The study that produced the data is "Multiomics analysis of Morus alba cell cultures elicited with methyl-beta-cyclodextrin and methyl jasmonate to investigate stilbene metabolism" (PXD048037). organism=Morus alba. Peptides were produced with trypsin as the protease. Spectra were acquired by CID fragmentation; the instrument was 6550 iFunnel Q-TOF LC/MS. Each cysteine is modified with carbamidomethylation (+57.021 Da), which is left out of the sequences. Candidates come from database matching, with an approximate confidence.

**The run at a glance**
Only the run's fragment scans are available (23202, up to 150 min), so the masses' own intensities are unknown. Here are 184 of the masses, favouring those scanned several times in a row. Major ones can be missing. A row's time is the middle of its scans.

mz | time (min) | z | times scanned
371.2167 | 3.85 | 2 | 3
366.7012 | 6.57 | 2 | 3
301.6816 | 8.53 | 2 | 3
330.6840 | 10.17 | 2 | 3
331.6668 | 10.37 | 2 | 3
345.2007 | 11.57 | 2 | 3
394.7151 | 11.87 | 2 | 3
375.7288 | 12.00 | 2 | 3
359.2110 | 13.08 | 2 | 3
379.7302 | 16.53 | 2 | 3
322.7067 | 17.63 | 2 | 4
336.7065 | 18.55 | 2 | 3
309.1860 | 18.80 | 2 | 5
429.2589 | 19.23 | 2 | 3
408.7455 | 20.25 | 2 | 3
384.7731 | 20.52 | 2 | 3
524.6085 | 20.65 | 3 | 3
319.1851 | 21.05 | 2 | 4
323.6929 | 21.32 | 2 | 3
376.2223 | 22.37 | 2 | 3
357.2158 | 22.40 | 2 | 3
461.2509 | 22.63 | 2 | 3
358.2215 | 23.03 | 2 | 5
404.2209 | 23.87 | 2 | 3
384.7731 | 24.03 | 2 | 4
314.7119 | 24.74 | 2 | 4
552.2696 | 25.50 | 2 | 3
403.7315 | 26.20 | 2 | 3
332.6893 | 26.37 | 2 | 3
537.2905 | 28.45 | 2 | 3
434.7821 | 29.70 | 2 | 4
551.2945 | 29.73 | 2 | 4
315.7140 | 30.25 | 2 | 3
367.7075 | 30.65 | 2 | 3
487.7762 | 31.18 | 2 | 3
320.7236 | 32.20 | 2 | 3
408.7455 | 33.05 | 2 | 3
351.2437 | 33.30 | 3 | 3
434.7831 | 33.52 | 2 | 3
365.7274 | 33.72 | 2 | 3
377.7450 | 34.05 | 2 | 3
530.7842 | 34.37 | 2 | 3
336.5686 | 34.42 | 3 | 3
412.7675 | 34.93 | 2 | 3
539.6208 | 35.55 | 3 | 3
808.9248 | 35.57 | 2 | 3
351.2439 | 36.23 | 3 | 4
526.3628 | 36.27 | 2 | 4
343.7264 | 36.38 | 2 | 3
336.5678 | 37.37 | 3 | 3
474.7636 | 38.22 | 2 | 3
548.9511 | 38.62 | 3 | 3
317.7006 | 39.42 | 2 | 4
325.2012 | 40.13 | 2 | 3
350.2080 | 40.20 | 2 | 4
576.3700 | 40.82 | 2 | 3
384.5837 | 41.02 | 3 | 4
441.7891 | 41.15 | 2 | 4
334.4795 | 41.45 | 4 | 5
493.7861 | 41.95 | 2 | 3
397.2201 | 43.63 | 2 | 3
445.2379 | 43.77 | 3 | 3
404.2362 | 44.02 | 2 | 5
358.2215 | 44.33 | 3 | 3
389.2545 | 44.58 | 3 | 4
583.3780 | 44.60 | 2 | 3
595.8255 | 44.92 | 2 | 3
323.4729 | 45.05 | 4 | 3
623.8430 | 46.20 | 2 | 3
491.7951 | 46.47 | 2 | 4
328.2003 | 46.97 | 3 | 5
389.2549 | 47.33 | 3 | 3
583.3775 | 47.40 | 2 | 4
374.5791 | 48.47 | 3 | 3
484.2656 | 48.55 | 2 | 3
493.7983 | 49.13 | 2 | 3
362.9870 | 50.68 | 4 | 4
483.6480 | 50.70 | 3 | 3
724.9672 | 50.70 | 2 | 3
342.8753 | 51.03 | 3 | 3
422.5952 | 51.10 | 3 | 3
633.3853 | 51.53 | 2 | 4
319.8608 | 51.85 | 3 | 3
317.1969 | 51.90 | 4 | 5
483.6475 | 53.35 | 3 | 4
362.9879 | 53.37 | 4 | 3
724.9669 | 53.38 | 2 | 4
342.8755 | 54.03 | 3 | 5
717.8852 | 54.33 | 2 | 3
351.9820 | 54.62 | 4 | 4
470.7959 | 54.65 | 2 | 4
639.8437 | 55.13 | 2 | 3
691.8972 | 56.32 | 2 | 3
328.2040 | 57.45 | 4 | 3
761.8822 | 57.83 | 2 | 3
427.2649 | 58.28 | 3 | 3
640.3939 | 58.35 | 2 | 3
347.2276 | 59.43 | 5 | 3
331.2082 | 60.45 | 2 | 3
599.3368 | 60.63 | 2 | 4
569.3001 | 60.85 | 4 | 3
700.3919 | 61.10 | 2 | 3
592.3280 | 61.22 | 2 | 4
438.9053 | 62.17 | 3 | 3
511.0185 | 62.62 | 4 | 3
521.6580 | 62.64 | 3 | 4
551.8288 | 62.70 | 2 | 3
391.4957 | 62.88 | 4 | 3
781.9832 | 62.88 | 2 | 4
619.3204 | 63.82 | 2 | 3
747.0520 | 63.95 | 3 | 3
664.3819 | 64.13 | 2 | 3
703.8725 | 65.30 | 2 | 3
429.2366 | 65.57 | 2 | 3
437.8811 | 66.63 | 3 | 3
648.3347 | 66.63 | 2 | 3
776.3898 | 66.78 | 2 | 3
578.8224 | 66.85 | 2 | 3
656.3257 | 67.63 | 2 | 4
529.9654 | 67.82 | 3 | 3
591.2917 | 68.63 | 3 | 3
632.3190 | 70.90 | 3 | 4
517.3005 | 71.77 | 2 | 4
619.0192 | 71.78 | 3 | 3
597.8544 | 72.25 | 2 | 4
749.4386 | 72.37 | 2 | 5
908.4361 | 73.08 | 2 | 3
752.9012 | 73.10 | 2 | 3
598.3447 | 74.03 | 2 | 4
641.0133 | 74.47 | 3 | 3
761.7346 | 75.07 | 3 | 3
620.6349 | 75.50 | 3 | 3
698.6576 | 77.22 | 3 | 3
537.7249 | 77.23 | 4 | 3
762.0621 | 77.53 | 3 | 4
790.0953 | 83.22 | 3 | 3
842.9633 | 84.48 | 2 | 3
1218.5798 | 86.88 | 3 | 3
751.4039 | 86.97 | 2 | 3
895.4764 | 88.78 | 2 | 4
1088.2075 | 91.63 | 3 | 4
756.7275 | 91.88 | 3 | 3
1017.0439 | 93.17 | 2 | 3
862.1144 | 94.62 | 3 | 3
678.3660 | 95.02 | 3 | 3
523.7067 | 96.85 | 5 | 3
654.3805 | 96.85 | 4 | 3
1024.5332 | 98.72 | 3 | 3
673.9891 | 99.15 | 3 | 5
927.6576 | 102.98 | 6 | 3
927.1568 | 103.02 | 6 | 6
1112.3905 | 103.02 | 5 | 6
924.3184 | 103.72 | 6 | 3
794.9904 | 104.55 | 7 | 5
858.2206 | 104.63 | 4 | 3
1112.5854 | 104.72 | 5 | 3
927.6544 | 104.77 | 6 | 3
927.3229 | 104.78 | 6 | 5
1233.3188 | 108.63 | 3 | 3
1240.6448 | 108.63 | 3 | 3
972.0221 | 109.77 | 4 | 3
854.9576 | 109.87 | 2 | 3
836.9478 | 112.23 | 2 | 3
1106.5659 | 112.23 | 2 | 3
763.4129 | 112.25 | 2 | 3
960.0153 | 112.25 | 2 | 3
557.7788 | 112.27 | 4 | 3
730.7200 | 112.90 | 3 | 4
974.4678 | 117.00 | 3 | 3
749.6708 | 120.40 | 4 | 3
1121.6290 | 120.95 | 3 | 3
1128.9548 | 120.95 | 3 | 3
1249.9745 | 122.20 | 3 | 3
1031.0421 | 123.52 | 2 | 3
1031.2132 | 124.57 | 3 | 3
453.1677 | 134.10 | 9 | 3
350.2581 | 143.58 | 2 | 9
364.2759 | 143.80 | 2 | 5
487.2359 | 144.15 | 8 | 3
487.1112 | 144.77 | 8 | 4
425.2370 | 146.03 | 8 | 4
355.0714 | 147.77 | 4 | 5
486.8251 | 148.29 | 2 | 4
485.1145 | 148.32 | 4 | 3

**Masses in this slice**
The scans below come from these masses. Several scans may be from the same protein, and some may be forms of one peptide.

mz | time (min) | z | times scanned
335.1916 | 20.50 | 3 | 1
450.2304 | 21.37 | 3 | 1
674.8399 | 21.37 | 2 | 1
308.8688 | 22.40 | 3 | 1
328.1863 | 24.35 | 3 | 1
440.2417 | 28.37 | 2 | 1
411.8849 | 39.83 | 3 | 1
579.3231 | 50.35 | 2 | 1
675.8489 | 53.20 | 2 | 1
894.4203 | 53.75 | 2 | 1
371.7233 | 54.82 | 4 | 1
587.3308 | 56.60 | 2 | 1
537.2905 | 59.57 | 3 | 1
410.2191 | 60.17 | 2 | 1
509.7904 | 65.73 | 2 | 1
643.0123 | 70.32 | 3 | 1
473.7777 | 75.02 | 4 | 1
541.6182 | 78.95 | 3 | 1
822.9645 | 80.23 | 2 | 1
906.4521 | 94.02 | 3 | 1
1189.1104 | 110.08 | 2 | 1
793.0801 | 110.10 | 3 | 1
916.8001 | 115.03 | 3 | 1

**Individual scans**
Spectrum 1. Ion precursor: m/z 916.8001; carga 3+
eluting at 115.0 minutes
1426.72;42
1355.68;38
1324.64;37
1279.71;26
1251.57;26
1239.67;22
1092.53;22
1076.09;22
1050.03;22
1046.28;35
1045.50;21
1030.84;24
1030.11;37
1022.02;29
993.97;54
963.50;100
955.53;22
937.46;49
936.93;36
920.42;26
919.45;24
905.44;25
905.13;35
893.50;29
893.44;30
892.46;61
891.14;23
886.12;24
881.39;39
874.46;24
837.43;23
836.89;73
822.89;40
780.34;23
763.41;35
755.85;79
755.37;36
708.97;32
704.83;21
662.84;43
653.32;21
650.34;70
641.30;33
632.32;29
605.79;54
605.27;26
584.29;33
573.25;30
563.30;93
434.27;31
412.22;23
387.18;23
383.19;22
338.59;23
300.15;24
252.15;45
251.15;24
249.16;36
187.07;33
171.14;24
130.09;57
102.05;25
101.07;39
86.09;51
Peptide: IHESLDELGTDLADYIAELSETSVK (0.90)
Peaks accounted for:
963.50: y9
563.30: y5
836.89: b15++
650.34: y6
892.46: y8
130.09: y1-NH3
605.79: b11++
86.09: Imm-L/I
937.46: b8
755.37: b14++
763.41: y7
434.27: y4
893.44: b16++
632.32: y6-H2O
919.45: b8-H2O
251.15: b2
874.46: y8-H2O
1239.67: y11
1050.03: b19++
653.32: b12-H2O++

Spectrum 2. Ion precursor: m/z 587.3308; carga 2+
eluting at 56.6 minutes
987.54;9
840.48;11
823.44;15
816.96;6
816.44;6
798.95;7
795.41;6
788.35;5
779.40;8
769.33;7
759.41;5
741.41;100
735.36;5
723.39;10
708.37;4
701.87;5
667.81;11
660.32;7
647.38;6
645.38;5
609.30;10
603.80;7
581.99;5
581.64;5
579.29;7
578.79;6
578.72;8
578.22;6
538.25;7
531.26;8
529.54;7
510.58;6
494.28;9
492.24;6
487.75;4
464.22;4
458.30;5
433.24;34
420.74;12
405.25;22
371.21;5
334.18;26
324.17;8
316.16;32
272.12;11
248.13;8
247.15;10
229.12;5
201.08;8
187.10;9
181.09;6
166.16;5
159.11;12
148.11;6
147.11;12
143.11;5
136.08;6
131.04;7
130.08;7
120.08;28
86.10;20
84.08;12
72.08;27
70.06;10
Peptide: VSFVPADTPLK (0.95)
Peaks accounted for:
741.41: y7
433.24: b4
316.16: b3-H2O
120.08: Imm-F
72.08: Imm-V
334.18: b3
405.25: a4
86.10: Imm-L/I
147.11: y1
420.74: y8++
159.11: a2
840.48: y8
70.06: Imm-P
187.10: b2
987.54: y9
494.28: y9++
371.21: y7++
458.30: y4

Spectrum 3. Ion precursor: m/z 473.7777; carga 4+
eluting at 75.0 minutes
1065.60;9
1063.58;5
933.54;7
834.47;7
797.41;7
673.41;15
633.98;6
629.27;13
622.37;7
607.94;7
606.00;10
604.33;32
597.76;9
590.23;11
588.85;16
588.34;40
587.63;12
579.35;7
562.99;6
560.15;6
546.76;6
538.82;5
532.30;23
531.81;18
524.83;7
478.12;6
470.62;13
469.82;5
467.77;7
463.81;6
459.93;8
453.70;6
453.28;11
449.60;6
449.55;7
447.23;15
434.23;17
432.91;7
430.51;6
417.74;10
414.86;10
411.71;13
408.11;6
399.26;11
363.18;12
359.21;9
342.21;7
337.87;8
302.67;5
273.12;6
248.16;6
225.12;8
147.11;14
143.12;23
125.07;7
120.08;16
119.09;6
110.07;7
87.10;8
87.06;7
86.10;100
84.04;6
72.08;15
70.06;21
Peptide: LKNHVELVELLGIADTK (0.99)
Peaks accounted for:
86.10: Imm-L/I
588.34: b10++
604.33: y6
531.81: b9++
434.23: y4
72.08: Imm-V
147.11: y1
363.18: y3
417.74: b7++
359.21: y7++
834.47: b7
110.07: Imm-H
933.54: b8
87.06: Imm-N
579.35: b10-H2O++
84.04: Imm-E-H2O
248.16: y2
302.67: y6++

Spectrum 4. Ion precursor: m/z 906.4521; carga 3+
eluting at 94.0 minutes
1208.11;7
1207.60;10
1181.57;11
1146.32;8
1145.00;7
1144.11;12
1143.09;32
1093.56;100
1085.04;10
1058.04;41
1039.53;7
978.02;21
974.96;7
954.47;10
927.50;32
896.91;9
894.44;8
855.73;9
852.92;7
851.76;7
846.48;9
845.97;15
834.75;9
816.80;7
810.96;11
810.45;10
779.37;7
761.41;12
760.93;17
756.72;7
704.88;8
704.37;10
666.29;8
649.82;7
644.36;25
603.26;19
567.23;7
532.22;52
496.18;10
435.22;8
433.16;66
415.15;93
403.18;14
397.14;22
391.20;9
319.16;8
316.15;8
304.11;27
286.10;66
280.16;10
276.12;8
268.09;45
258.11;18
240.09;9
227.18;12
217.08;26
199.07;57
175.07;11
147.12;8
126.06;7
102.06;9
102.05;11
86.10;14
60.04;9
Peptide: STSELACTYAALILHDDGIPITADK(+42.01) (0.50) or (+42.01)-STSELACTYAALILHDDGIPITADK (0.05) or none of these (0.45)
Positional isomers that this scan does not fully resolve.
Peaks accounted for (top candidate):
258.11: b3-H2O
86.10: Imm-L/I
1207.60: b23++
954.47: y9-NH3
60.04: a1
102.06: Imm-E
276.12: b3

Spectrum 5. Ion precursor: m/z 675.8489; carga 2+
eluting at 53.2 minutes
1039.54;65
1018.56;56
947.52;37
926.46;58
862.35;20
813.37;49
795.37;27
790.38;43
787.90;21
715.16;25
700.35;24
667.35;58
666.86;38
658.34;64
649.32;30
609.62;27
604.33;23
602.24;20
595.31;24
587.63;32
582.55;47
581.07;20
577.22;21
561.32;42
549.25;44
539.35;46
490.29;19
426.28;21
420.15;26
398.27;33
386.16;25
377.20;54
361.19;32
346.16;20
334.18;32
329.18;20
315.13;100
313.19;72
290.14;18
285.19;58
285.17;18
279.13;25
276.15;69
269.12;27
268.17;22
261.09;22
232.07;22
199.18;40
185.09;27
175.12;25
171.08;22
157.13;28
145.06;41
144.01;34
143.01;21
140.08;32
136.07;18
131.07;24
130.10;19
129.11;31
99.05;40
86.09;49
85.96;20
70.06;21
Peptide: GSSTACIIALTEK (0.99)
Peaks accounted for:
315.13: b4-H2O
276.15: y2
667.35: precursor-NH3++
1018.56: y9
377.20: y3
86.09: Imm-L/I
790.38: b8
561.32: y5
145.06: b2
947.52: y8
386.16: b5-H2O
595.31: y11-NH3++
490.29: y4

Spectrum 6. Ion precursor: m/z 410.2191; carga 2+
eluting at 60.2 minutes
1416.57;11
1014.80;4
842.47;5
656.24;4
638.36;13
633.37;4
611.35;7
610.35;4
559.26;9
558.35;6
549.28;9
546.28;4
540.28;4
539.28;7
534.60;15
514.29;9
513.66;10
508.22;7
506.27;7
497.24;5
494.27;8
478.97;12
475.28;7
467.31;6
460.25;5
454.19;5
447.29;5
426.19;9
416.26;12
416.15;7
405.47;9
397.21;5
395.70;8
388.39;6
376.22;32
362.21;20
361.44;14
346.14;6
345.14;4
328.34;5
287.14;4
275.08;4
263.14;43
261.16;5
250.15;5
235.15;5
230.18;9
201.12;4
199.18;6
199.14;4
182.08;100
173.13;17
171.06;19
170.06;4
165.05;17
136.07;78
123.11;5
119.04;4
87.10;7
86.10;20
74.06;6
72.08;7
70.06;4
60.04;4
Peptide: no confident match

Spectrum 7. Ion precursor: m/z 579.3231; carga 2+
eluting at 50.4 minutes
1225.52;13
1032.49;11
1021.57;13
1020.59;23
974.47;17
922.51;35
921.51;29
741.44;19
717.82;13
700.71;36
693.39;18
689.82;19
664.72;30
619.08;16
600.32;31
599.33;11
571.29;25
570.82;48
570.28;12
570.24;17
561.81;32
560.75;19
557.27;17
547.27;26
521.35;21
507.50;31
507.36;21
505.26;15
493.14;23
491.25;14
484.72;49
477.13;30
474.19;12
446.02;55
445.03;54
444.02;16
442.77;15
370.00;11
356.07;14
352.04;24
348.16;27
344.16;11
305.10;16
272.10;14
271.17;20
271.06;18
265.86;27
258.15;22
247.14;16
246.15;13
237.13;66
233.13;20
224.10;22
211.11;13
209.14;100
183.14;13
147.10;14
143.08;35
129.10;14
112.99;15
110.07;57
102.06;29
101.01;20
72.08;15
Peptide: HVEVEYLLR (0.85) or none of these (0.15)
Peaks accounted for:
209.14: a2
237.13: b2
570.82: precursor-NH3++
921.51: y7
348.16: b3-H2O
693.39: y5
72.08: Imm-V

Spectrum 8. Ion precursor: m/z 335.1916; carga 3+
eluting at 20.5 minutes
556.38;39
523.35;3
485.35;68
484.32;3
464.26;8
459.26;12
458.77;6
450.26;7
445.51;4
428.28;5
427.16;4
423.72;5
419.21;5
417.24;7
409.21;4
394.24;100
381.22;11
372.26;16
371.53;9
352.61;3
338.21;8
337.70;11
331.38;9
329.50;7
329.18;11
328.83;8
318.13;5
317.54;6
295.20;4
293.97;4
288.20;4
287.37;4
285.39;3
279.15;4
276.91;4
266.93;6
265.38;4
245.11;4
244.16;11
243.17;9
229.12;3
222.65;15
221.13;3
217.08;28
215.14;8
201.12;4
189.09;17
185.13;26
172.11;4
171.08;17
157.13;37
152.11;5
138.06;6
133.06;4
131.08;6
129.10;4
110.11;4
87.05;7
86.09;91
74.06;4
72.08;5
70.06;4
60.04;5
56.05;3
Peptide: unknown

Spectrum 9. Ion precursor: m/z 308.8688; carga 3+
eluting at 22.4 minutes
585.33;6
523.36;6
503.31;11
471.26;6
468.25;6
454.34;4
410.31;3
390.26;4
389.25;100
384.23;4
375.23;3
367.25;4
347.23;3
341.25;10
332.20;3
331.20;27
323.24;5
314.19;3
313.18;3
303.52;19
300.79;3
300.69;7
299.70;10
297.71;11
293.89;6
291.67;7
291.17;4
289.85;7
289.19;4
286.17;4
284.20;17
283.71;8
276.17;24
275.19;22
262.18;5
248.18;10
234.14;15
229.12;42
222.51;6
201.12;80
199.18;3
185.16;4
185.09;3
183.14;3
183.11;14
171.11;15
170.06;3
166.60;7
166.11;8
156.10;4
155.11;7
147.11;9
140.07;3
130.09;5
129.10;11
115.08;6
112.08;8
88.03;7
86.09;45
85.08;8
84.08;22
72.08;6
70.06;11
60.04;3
Peptide: no peptide assigned

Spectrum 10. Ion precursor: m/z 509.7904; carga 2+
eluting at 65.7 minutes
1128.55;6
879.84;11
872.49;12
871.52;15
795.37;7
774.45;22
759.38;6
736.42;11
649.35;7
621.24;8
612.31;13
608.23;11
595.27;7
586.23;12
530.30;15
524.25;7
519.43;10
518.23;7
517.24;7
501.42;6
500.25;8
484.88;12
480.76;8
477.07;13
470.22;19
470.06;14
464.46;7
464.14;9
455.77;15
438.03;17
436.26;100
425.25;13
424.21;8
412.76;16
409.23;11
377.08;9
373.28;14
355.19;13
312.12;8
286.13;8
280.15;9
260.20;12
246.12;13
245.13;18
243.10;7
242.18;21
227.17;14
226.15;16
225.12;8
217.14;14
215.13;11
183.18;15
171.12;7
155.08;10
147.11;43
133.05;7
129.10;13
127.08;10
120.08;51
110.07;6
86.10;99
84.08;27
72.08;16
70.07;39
Peptide: unknown

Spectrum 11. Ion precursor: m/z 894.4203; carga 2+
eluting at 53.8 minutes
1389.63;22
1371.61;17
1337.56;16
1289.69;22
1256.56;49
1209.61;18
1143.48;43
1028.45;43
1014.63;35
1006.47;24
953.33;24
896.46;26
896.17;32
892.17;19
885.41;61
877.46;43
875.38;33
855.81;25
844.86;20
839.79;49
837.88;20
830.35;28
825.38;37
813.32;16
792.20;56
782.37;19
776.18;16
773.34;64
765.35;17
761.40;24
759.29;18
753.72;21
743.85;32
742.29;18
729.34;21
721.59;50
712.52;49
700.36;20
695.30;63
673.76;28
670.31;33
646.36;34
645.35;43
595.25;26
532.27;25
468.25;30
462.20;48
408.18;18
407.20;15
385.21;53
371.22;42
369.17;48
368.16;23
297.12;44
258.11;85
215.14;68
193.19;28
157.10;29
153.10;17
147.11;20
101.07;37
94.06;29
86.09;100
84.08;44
Peptide: unknown

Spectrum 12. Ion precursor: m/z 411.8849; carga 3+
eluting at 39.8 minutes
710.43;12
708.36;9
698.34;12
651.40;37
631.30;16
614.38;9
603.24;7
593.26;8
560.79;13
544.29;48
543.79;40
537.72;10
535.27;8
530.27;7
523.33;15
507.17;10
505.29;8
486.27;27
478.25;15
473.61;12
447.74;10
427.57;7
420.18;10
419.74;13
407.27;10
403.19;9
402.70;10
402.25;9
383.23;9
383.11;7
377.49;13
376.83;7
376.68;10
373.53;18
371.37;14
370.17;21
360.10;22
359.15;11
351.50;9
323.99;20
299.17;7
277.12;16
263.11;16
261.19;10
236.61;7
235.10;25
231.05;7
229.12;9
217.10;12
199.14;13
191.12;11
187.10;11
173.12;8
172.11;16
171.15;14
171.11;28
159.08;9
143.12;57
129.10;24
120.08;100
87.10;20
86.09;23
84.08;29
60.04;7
Peptide: FDDEIKPELK (0.90)
Peaks accounted for:
120.08: Imm-F
543.79: y9++
486.27: y8++
235.10: a2
86.09: Imm-L/I
360.10: int(DDE)
263.11: b2
710.43: y6-NH3
507.17: b4
614.38: y5
535.27: b9-H2O++

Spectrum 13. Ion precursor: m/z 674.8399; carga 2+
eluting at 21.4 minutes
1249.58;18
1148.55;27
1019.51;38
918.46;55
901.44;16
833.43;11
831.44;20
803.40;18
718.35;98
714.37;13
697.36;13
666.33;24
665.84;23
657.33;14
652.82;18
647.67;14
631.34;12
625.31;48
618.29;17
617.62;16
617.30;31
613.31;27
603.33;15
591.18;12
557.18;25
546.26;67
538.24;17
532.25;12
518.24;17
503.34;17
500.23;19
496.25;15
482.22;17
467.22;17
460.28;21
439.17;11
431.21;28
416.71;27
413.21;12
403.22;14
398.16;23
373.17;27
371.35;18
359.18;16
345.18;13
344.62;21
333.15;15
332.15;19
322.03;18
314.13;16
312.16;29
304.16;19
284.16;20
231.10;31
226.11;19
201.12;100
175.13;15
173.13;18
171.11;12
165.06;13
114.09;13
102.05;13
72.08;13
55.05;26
Peptide: VTETSLTANQER (0.99)
Peaks accounted for:
201.12: b2
718.35: y6
546.26: y4
918.46: y8
625.31: y11++
1019.51: y9
617.30: y5
231.10: int(TE)
312.16: b3-H2O
431.21: b4
613.31: b6-H2O
1148.55: y10
666.33: precursor-NH3++
665.84: precursor-H2O++
831.44: y7
500.23: b5-H2O
304.16: y2
332.15: int(TET)
1249.58: y11
173.13: a2
518.24: b5
314.13: int(TET-H2O)
901.44: y8-NH3
603.33: a6
403.22: a4
72.08: Imm-V
714.37: b7-H2O
631.34: b6
413.21: b4-H2O

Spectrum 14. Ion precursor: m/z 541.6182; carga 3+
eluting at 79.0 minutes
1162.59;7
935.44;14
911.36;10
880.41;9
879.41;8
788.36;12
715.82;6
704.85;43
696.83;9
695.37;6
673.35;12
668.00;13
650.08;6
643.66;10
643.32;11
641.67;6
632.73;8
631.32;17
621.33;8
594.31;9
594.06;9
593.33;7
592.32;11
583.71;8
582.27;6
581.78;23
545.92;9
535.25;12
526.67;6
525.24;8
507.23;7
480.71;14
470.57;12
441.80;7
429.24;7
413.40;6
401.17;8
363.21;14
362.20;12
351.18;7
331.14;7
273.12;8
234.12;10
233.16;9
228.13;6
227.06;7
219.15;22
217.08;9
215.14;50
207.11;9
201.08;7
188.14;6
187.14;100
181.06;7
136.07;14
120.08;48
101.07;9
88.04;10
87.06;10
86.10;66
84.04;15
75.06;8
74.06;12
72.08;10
Peptide: TLFVINFDPYHTR (0.99)
Peaks accounted for:
187.14: a2
86.10: Imm-L/I
215.14: b2
120.08: Imm-F
704.85: y11++
581.78: y9++
631.32: y10++
935.44: y7
673.35: y5
788.36: y6
72.08: Imm-V
87.06: Imm-N
525.24: y8++
1162.59: y9

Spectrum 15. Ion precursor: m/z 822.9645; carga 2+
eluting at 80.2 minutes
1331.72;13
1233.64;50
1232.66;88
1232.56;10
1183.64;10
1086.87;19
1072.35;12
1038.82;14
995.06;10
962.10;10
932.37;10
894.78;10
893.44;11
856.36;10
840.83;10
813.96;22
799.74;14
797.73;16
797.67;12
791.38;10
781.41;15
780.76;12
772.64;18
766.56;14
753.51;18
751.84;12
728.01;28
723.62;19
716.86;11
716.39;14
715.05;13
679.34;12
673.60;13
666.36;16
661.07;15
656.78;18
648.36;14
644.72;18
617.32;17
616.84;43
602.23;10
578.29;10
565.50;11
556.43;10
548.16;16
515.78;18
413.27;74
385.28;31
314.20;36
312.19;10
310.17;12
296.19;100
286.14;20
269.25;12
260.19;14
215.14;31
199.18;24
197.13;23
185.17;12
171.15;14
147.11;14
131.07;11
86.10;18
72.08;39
Peptide: ITVVPSTWLASETLK (0.90)
Peaks accounted for:
296.19: b3-H2O
1232.66: y11
413.27: b4
72.08: Imm-V
314.20: b3
215.14: b2
385.28: a4
197.13: b2-H2O
813.96: precursor-H2O++
286.14: int(PST)
86.10: Imm-L/I
515.78: y9-H2O++
666.36: y12++
147.11: y1
260.19: y2
648.36: y6
1331.72: y12

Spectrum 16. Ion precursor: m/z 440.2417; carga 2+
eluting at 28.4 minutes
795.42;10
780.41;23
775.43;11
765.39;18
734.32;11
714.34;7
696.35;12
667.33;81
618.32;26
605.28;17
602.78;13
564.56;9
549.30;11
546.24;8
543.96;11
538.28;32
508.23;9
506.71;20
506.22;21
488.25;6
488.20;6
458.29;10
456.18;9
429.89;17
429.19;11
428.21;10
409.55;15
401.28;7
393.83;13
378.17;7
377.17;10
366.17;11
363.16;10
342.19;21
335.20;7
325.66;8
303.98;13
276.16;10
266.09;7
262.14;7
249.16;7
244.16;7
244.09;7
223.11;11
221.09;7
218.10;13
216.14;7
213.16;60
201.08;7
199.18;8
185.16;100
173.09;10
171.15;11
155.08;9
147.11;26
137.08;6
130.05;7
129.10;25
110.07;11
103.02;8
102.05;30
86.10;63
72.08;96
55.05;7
Peptide: VLEVYEK (0.90)
Peaks accounted for:
185.16: a2
72.08: Imm-V
667.33: y5
86.10: Imm-L/I
213.16: b2
538.28: y4
102.05: Imm-E
147.11: y1
129.10: y1-H2O
780.41: y6
276.16: y2
325.66: y5-NH3++

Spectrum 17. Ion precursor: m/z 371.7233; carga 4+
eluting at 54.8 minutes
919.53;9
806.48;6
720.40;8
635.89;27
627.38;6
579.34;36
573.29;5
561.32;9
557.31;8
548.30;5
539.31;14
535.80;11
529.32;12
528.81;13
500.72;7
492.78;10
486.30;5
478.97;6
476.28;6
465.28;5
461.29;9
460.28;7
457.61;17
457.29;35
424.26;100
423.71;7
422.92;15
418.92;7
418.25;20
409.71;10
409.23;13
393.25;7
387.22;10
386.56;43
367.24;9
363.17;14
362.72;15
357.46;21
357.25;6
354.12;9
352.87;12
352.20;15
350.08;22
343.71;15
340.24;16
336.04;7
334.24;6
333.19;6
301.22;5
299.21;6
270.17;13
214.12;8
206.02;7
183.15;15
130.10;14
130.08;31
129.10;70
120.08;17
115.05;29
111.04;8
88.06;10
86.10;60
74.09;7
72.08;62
Peptide: GGVLTHLSSFKPLK (0.99)
Peaks accounted for:
424.26: y11+++
129.10: y1-H2O
72.08: Imm-V
86.10: Imm-L/I
386.56: y10+++
579.34: y10++
457.29: y12+++
115.05: b2
635.89: y11++
528.81: y9++
352.87: y9+++
214.12: b3
460.28: y8++
476.28: y13+++
357.25: y3
806.48: y7
465.28: int(LTHL)

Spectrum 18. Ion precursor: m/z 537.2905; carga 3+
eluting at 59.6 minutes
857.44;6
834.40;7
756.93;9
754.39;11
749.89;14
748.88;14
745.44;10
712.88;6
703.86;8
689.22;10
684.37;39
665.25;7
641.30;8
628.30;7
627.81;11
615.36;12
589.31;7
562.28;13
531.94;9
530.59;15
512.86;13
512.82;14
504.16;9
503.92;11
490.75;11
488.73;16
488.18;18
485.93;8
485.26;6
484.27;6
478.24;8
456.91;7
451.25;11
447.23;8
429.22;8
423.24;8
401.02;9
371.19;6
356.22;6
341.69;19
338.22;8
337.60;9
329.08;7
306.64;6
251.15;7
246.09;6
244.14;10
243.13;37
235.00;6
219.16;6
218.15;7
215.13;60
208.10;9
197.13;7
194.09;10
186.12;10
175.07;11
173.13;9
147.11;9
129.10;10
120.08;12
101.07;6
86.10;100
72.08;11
Peptide: LELQELHSALEEAK (0.95)
Peaks accounted for:
86.10: Imm-L/I
215.13: a2
684.37: y12++
243.13: b2
748.88: y13++
490.75: y9-NH3++
627.81: y11++
147.11: y1
423.24: b7-H2O++
589.31: y5
218.15: y2
356.22: b3
484.27: b4
371.19: int(ELQ)

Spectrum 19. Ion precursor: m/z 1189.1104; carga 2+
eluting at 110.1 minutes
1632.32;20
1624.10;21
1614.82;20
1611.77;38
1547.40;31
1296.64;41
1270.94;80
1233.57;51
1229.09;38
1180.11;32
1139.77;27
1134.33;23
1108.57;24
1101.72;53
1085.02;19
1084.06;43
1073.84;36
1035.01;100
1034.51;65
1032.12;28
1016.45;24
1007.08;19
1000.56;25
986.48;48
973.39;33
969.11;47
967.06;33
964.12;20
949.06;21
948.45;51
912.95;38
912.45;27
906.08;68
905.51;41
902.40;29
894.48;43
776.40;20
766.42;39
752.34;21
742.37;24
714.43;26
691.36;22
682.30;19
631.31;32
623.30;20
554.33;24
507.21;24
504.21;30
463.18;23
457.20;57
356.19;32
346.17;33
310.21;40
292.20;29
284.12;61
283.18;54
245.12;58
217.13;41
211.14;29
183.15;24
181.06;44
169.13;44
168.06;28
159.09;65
Peptide: IPVPFPDPAGDYTILIGDWYK (0.90)
Peaks accounted for:
1035.01: y18++ 13C
1034.51: y18++
1084.06: y19++
894.48: y7
310.21: b3
766.42: b7
912.95: y16++ 13C
1611.77: y14
1180.11: precursor-H2O++
211.14: b2
292.20: b3-H2O
912.45: y16++
554.33: b5
183.15: a2

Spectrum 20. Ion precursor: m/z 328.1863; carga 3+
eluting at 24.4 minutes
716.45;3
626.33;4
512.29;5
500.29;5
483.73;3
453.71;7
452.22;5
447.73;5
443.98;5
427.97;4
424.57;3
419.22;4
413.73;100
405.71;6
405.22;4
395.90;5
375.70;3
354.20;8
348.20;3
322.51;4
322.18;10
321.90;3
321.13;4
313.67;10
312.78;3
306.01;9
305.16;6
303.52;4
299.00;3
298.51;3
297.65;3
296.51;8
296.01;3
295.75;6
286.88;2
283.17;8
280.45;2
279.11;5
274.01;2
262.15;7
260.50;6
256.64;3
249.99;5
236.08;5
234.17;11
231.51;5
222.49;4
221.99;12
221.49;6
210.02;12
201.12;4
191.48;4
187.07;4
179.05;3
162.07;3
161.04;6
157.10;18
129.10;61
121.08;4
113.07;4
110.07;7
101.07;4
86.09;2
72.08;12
Peptide: GVSLNHISR (0.85) or none of these (0.15)
Peaks accounted for:
413.73: y7++
129.10: a2
157.10: b2
72.08: Imm-V
322.18: precursor-H2O+++
313.67: y5++
110.07: Imm-H
262.15: y2
305.16: y5-NH3++
452.22: int(SLNH)
512.29: y4
322.51: precursor-NH3+++
626.33: y5
405.22: y7-NH3++
86.09: Imm-L/I

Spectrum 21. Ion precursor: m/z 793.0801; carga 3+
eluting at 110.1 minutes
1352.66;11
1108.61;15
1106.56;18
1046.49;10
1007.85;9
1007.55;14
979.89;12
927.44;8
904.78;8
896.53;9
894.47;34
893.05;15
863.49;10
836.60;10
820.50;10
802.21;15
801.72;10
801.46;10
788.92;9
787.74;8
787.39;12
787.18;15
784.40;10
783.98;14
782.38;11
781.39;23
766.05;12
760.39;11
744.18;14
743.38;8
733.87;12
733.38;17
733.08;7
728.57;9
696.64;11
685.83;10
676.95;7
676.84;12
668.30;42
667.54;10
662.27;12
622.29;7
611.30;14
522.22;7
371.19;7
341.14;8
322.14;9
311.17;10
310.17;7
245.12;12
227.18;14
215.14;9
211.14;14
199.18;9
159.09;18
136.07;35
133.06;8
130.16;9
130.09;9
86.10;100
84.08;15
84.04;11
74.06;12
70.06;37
Peptide: IPVPFPDPAGDYTILIGDWYK (0.90)
Peaks accounted for:
86.10: Imm-L/I
668.30: y5
70.06: Imm-P
894.47: y7
781.39: y6
1106.56: b11
159.09: Imm-W
1108.61: y9
211.14: b2
1007.55: y8
227.18: int(IL)
787.39: precursor-NH3+++
74.06: y1++
1352.66: b13-H2O
215.14: int(TI)
199.18: int(IL-CO)
130.09: y1-NH3
341.14: int(DPAG)
310.17: y2

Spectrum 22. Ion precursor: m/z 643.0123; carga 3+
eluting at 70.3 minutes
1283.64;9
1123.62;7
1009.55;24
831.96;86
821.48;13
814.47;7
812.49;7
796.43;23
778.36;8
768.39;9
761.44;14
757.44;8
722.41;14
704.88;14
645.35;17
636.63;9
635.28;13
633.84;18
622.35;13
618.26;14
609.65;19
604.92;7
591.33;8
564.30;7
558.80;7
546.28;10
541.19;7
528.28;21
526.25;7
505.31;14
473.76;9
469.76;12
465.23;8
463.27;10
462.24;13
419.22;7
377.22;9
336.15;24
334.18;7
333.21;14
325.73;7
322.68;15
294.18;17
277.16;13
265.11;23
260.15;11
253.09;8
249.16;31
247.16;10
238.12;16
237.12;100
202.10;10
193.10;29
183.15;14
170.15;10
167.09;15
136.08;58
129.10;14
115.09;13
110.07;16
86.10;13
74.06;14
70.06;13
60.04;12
Peptide: TYAALILHDDGIPITADK (0.45) or none of these (0.55)
Peaks accounted for:
237.12: a2
831.96: y16++
136.08: Imm-Y
336.15: b3
265.11: b2
796.43: y15++
110.07: Imm-H
167.09: y3++
322.68: y6++
74.06: y1++
70.06: Imm-P
86.10: Imm-L/I
253.09: int(HD)
757.44: y7
814.47: y8

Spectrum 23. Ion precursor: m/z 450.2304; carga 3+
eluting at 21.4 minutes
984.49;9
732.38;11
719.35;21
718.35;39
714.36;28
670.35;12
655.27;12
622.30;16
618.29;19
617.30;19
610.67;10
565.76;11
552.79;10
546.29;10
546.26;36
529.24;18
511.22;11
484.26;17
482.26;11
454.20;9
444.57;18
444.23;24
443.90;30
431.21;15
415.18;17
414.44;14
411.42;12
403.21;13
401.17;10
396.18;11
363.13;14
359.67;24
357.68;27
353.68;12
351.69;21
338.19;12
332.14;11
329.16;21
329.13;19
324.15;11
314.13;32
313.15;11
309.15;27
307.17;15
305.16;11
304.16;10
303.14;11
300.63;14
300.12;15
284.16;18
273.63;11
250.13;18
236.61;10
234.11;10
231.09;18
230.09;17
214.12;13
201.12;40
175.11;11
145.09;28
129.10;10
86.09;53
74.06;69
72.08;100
The same neutral mass as scan 13, in a different charge state and at about the same time. Shared peaks include scan 13's b2, b4, y2, y4, y5 and y6.
Peptide: VTETSLTANQER (0.99)
Peaks accounted for:
72.08: Imm-V
74.06: Imm-T
86.09: Imm-L/I
201.12: b2
718.35: y6
546.26: y4
314.13: int(TET-H2O)
714.36: b7-H2O
309.15: y5++
444.23: precursor-H2O+++
359.67: y6++
617.30: y5
529.24: y4-NH3
415.18: y3-NH3
431.21: b4
300.63: y5-NH3++
732.38: b7
332.14: int(TET)
273.63: y4++
565.76: y10-H2O++
304.16: y2

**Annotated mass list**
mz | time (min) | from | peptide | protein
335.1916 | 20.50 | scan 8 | unknown | -
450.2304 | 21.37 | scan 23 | VTETSLTANQER | Lysosomal alpha-mannosidase (W9R0K3)
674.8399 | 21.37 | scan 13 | VTETSLTANQER | Lysosomal alpha-mannosidase (W9R0K3)
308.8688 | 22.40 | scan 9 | unknown | -
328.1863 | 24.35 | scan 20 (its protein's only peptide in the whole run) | GVSLNHISR | VOC domain-containing protein (W9R0U6) (rests on one peptide)
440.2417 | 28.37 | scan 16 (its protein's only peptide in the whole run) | VLEVYEK | glutathione transferase (W9RF77) (rests on one peptide)
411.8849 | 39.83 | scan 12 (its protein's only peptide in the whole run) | FDDEIKPELK | Peptidyl-prolyl cis-trans isomerase (W9QUP4) (rests on one peptide)
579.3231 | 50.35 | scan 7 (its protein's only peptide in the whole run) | HVEVEYLLR | Chorismate mutase (W9RED2) (rests on one peptide)
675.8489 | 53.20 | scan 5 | GSSTACIIALTEK | Protein phosphatase (W9RJ97)
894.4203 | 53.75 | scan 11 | unknown | -
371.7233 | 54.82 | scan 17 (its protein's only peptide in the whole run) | GGVLTHLSSFKPLK | acetyl-CoA carboxytransferase (W9RPK5) (rests on one peptide)
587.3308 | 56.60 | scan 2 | VSFVPADTPLK | L-ascorbate oxidase-like protein (W9RW65)
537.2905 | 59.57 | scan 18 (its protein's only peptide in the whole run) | LELQELHSALEEAK | Nudix hydrolase 3 (W9RW18) (rests on one peptide)
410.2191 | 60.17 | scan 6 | unknown | -
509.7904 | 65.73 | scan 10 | unknown | -
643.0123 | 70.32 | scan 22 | TYAALILHDDGIPITADK (only a guess) | 60S acidic ribosomal protein P1-1 (W9RA28), if the peptide is right
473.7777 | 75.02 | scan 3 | LKNHVELVELLGIADTK | serine--tRNA ligase (W9RWJ2)
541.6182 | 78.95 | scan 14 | TLFVINFDPYHTR | Arginine/serine-rich-splicing factor RSP40 (W9S7E2)
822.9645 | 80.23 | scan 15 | ITVVPSTWLASETLK | Carbamoyl phosphate synthase small chain, chloroplastic (W9QRH7)
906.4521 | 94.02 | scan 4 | STSELACTYAALILHDDGIPITADK(+42.01) (uncertain) | 60S acidic ribosomal protein P1-1 (W9RA28), if the peptide is right
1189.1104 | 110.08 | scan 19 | IPVPFPDPAGDYTILIGDWYK | L-ascorbate oxidase-like protein (W9RW65)
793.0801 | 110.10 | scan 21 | IPVPFPDPAGDYTILIGDWYK | L-ascorbate oxidase-like protein (W9RW65)
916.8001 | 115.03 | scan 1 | IHESLDELGTDLADYIAELSETSVK | Probable 6-phosphogluconolactonase (W9QW99)

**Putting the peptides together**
- Scans 2, 19 and 21: 2 peptides of L-ascorbate oxidase-like protein (L484_014340, W9RW65, Morus notabilis). These scans cover residues 153-173 and 374-384 of its 548 residues.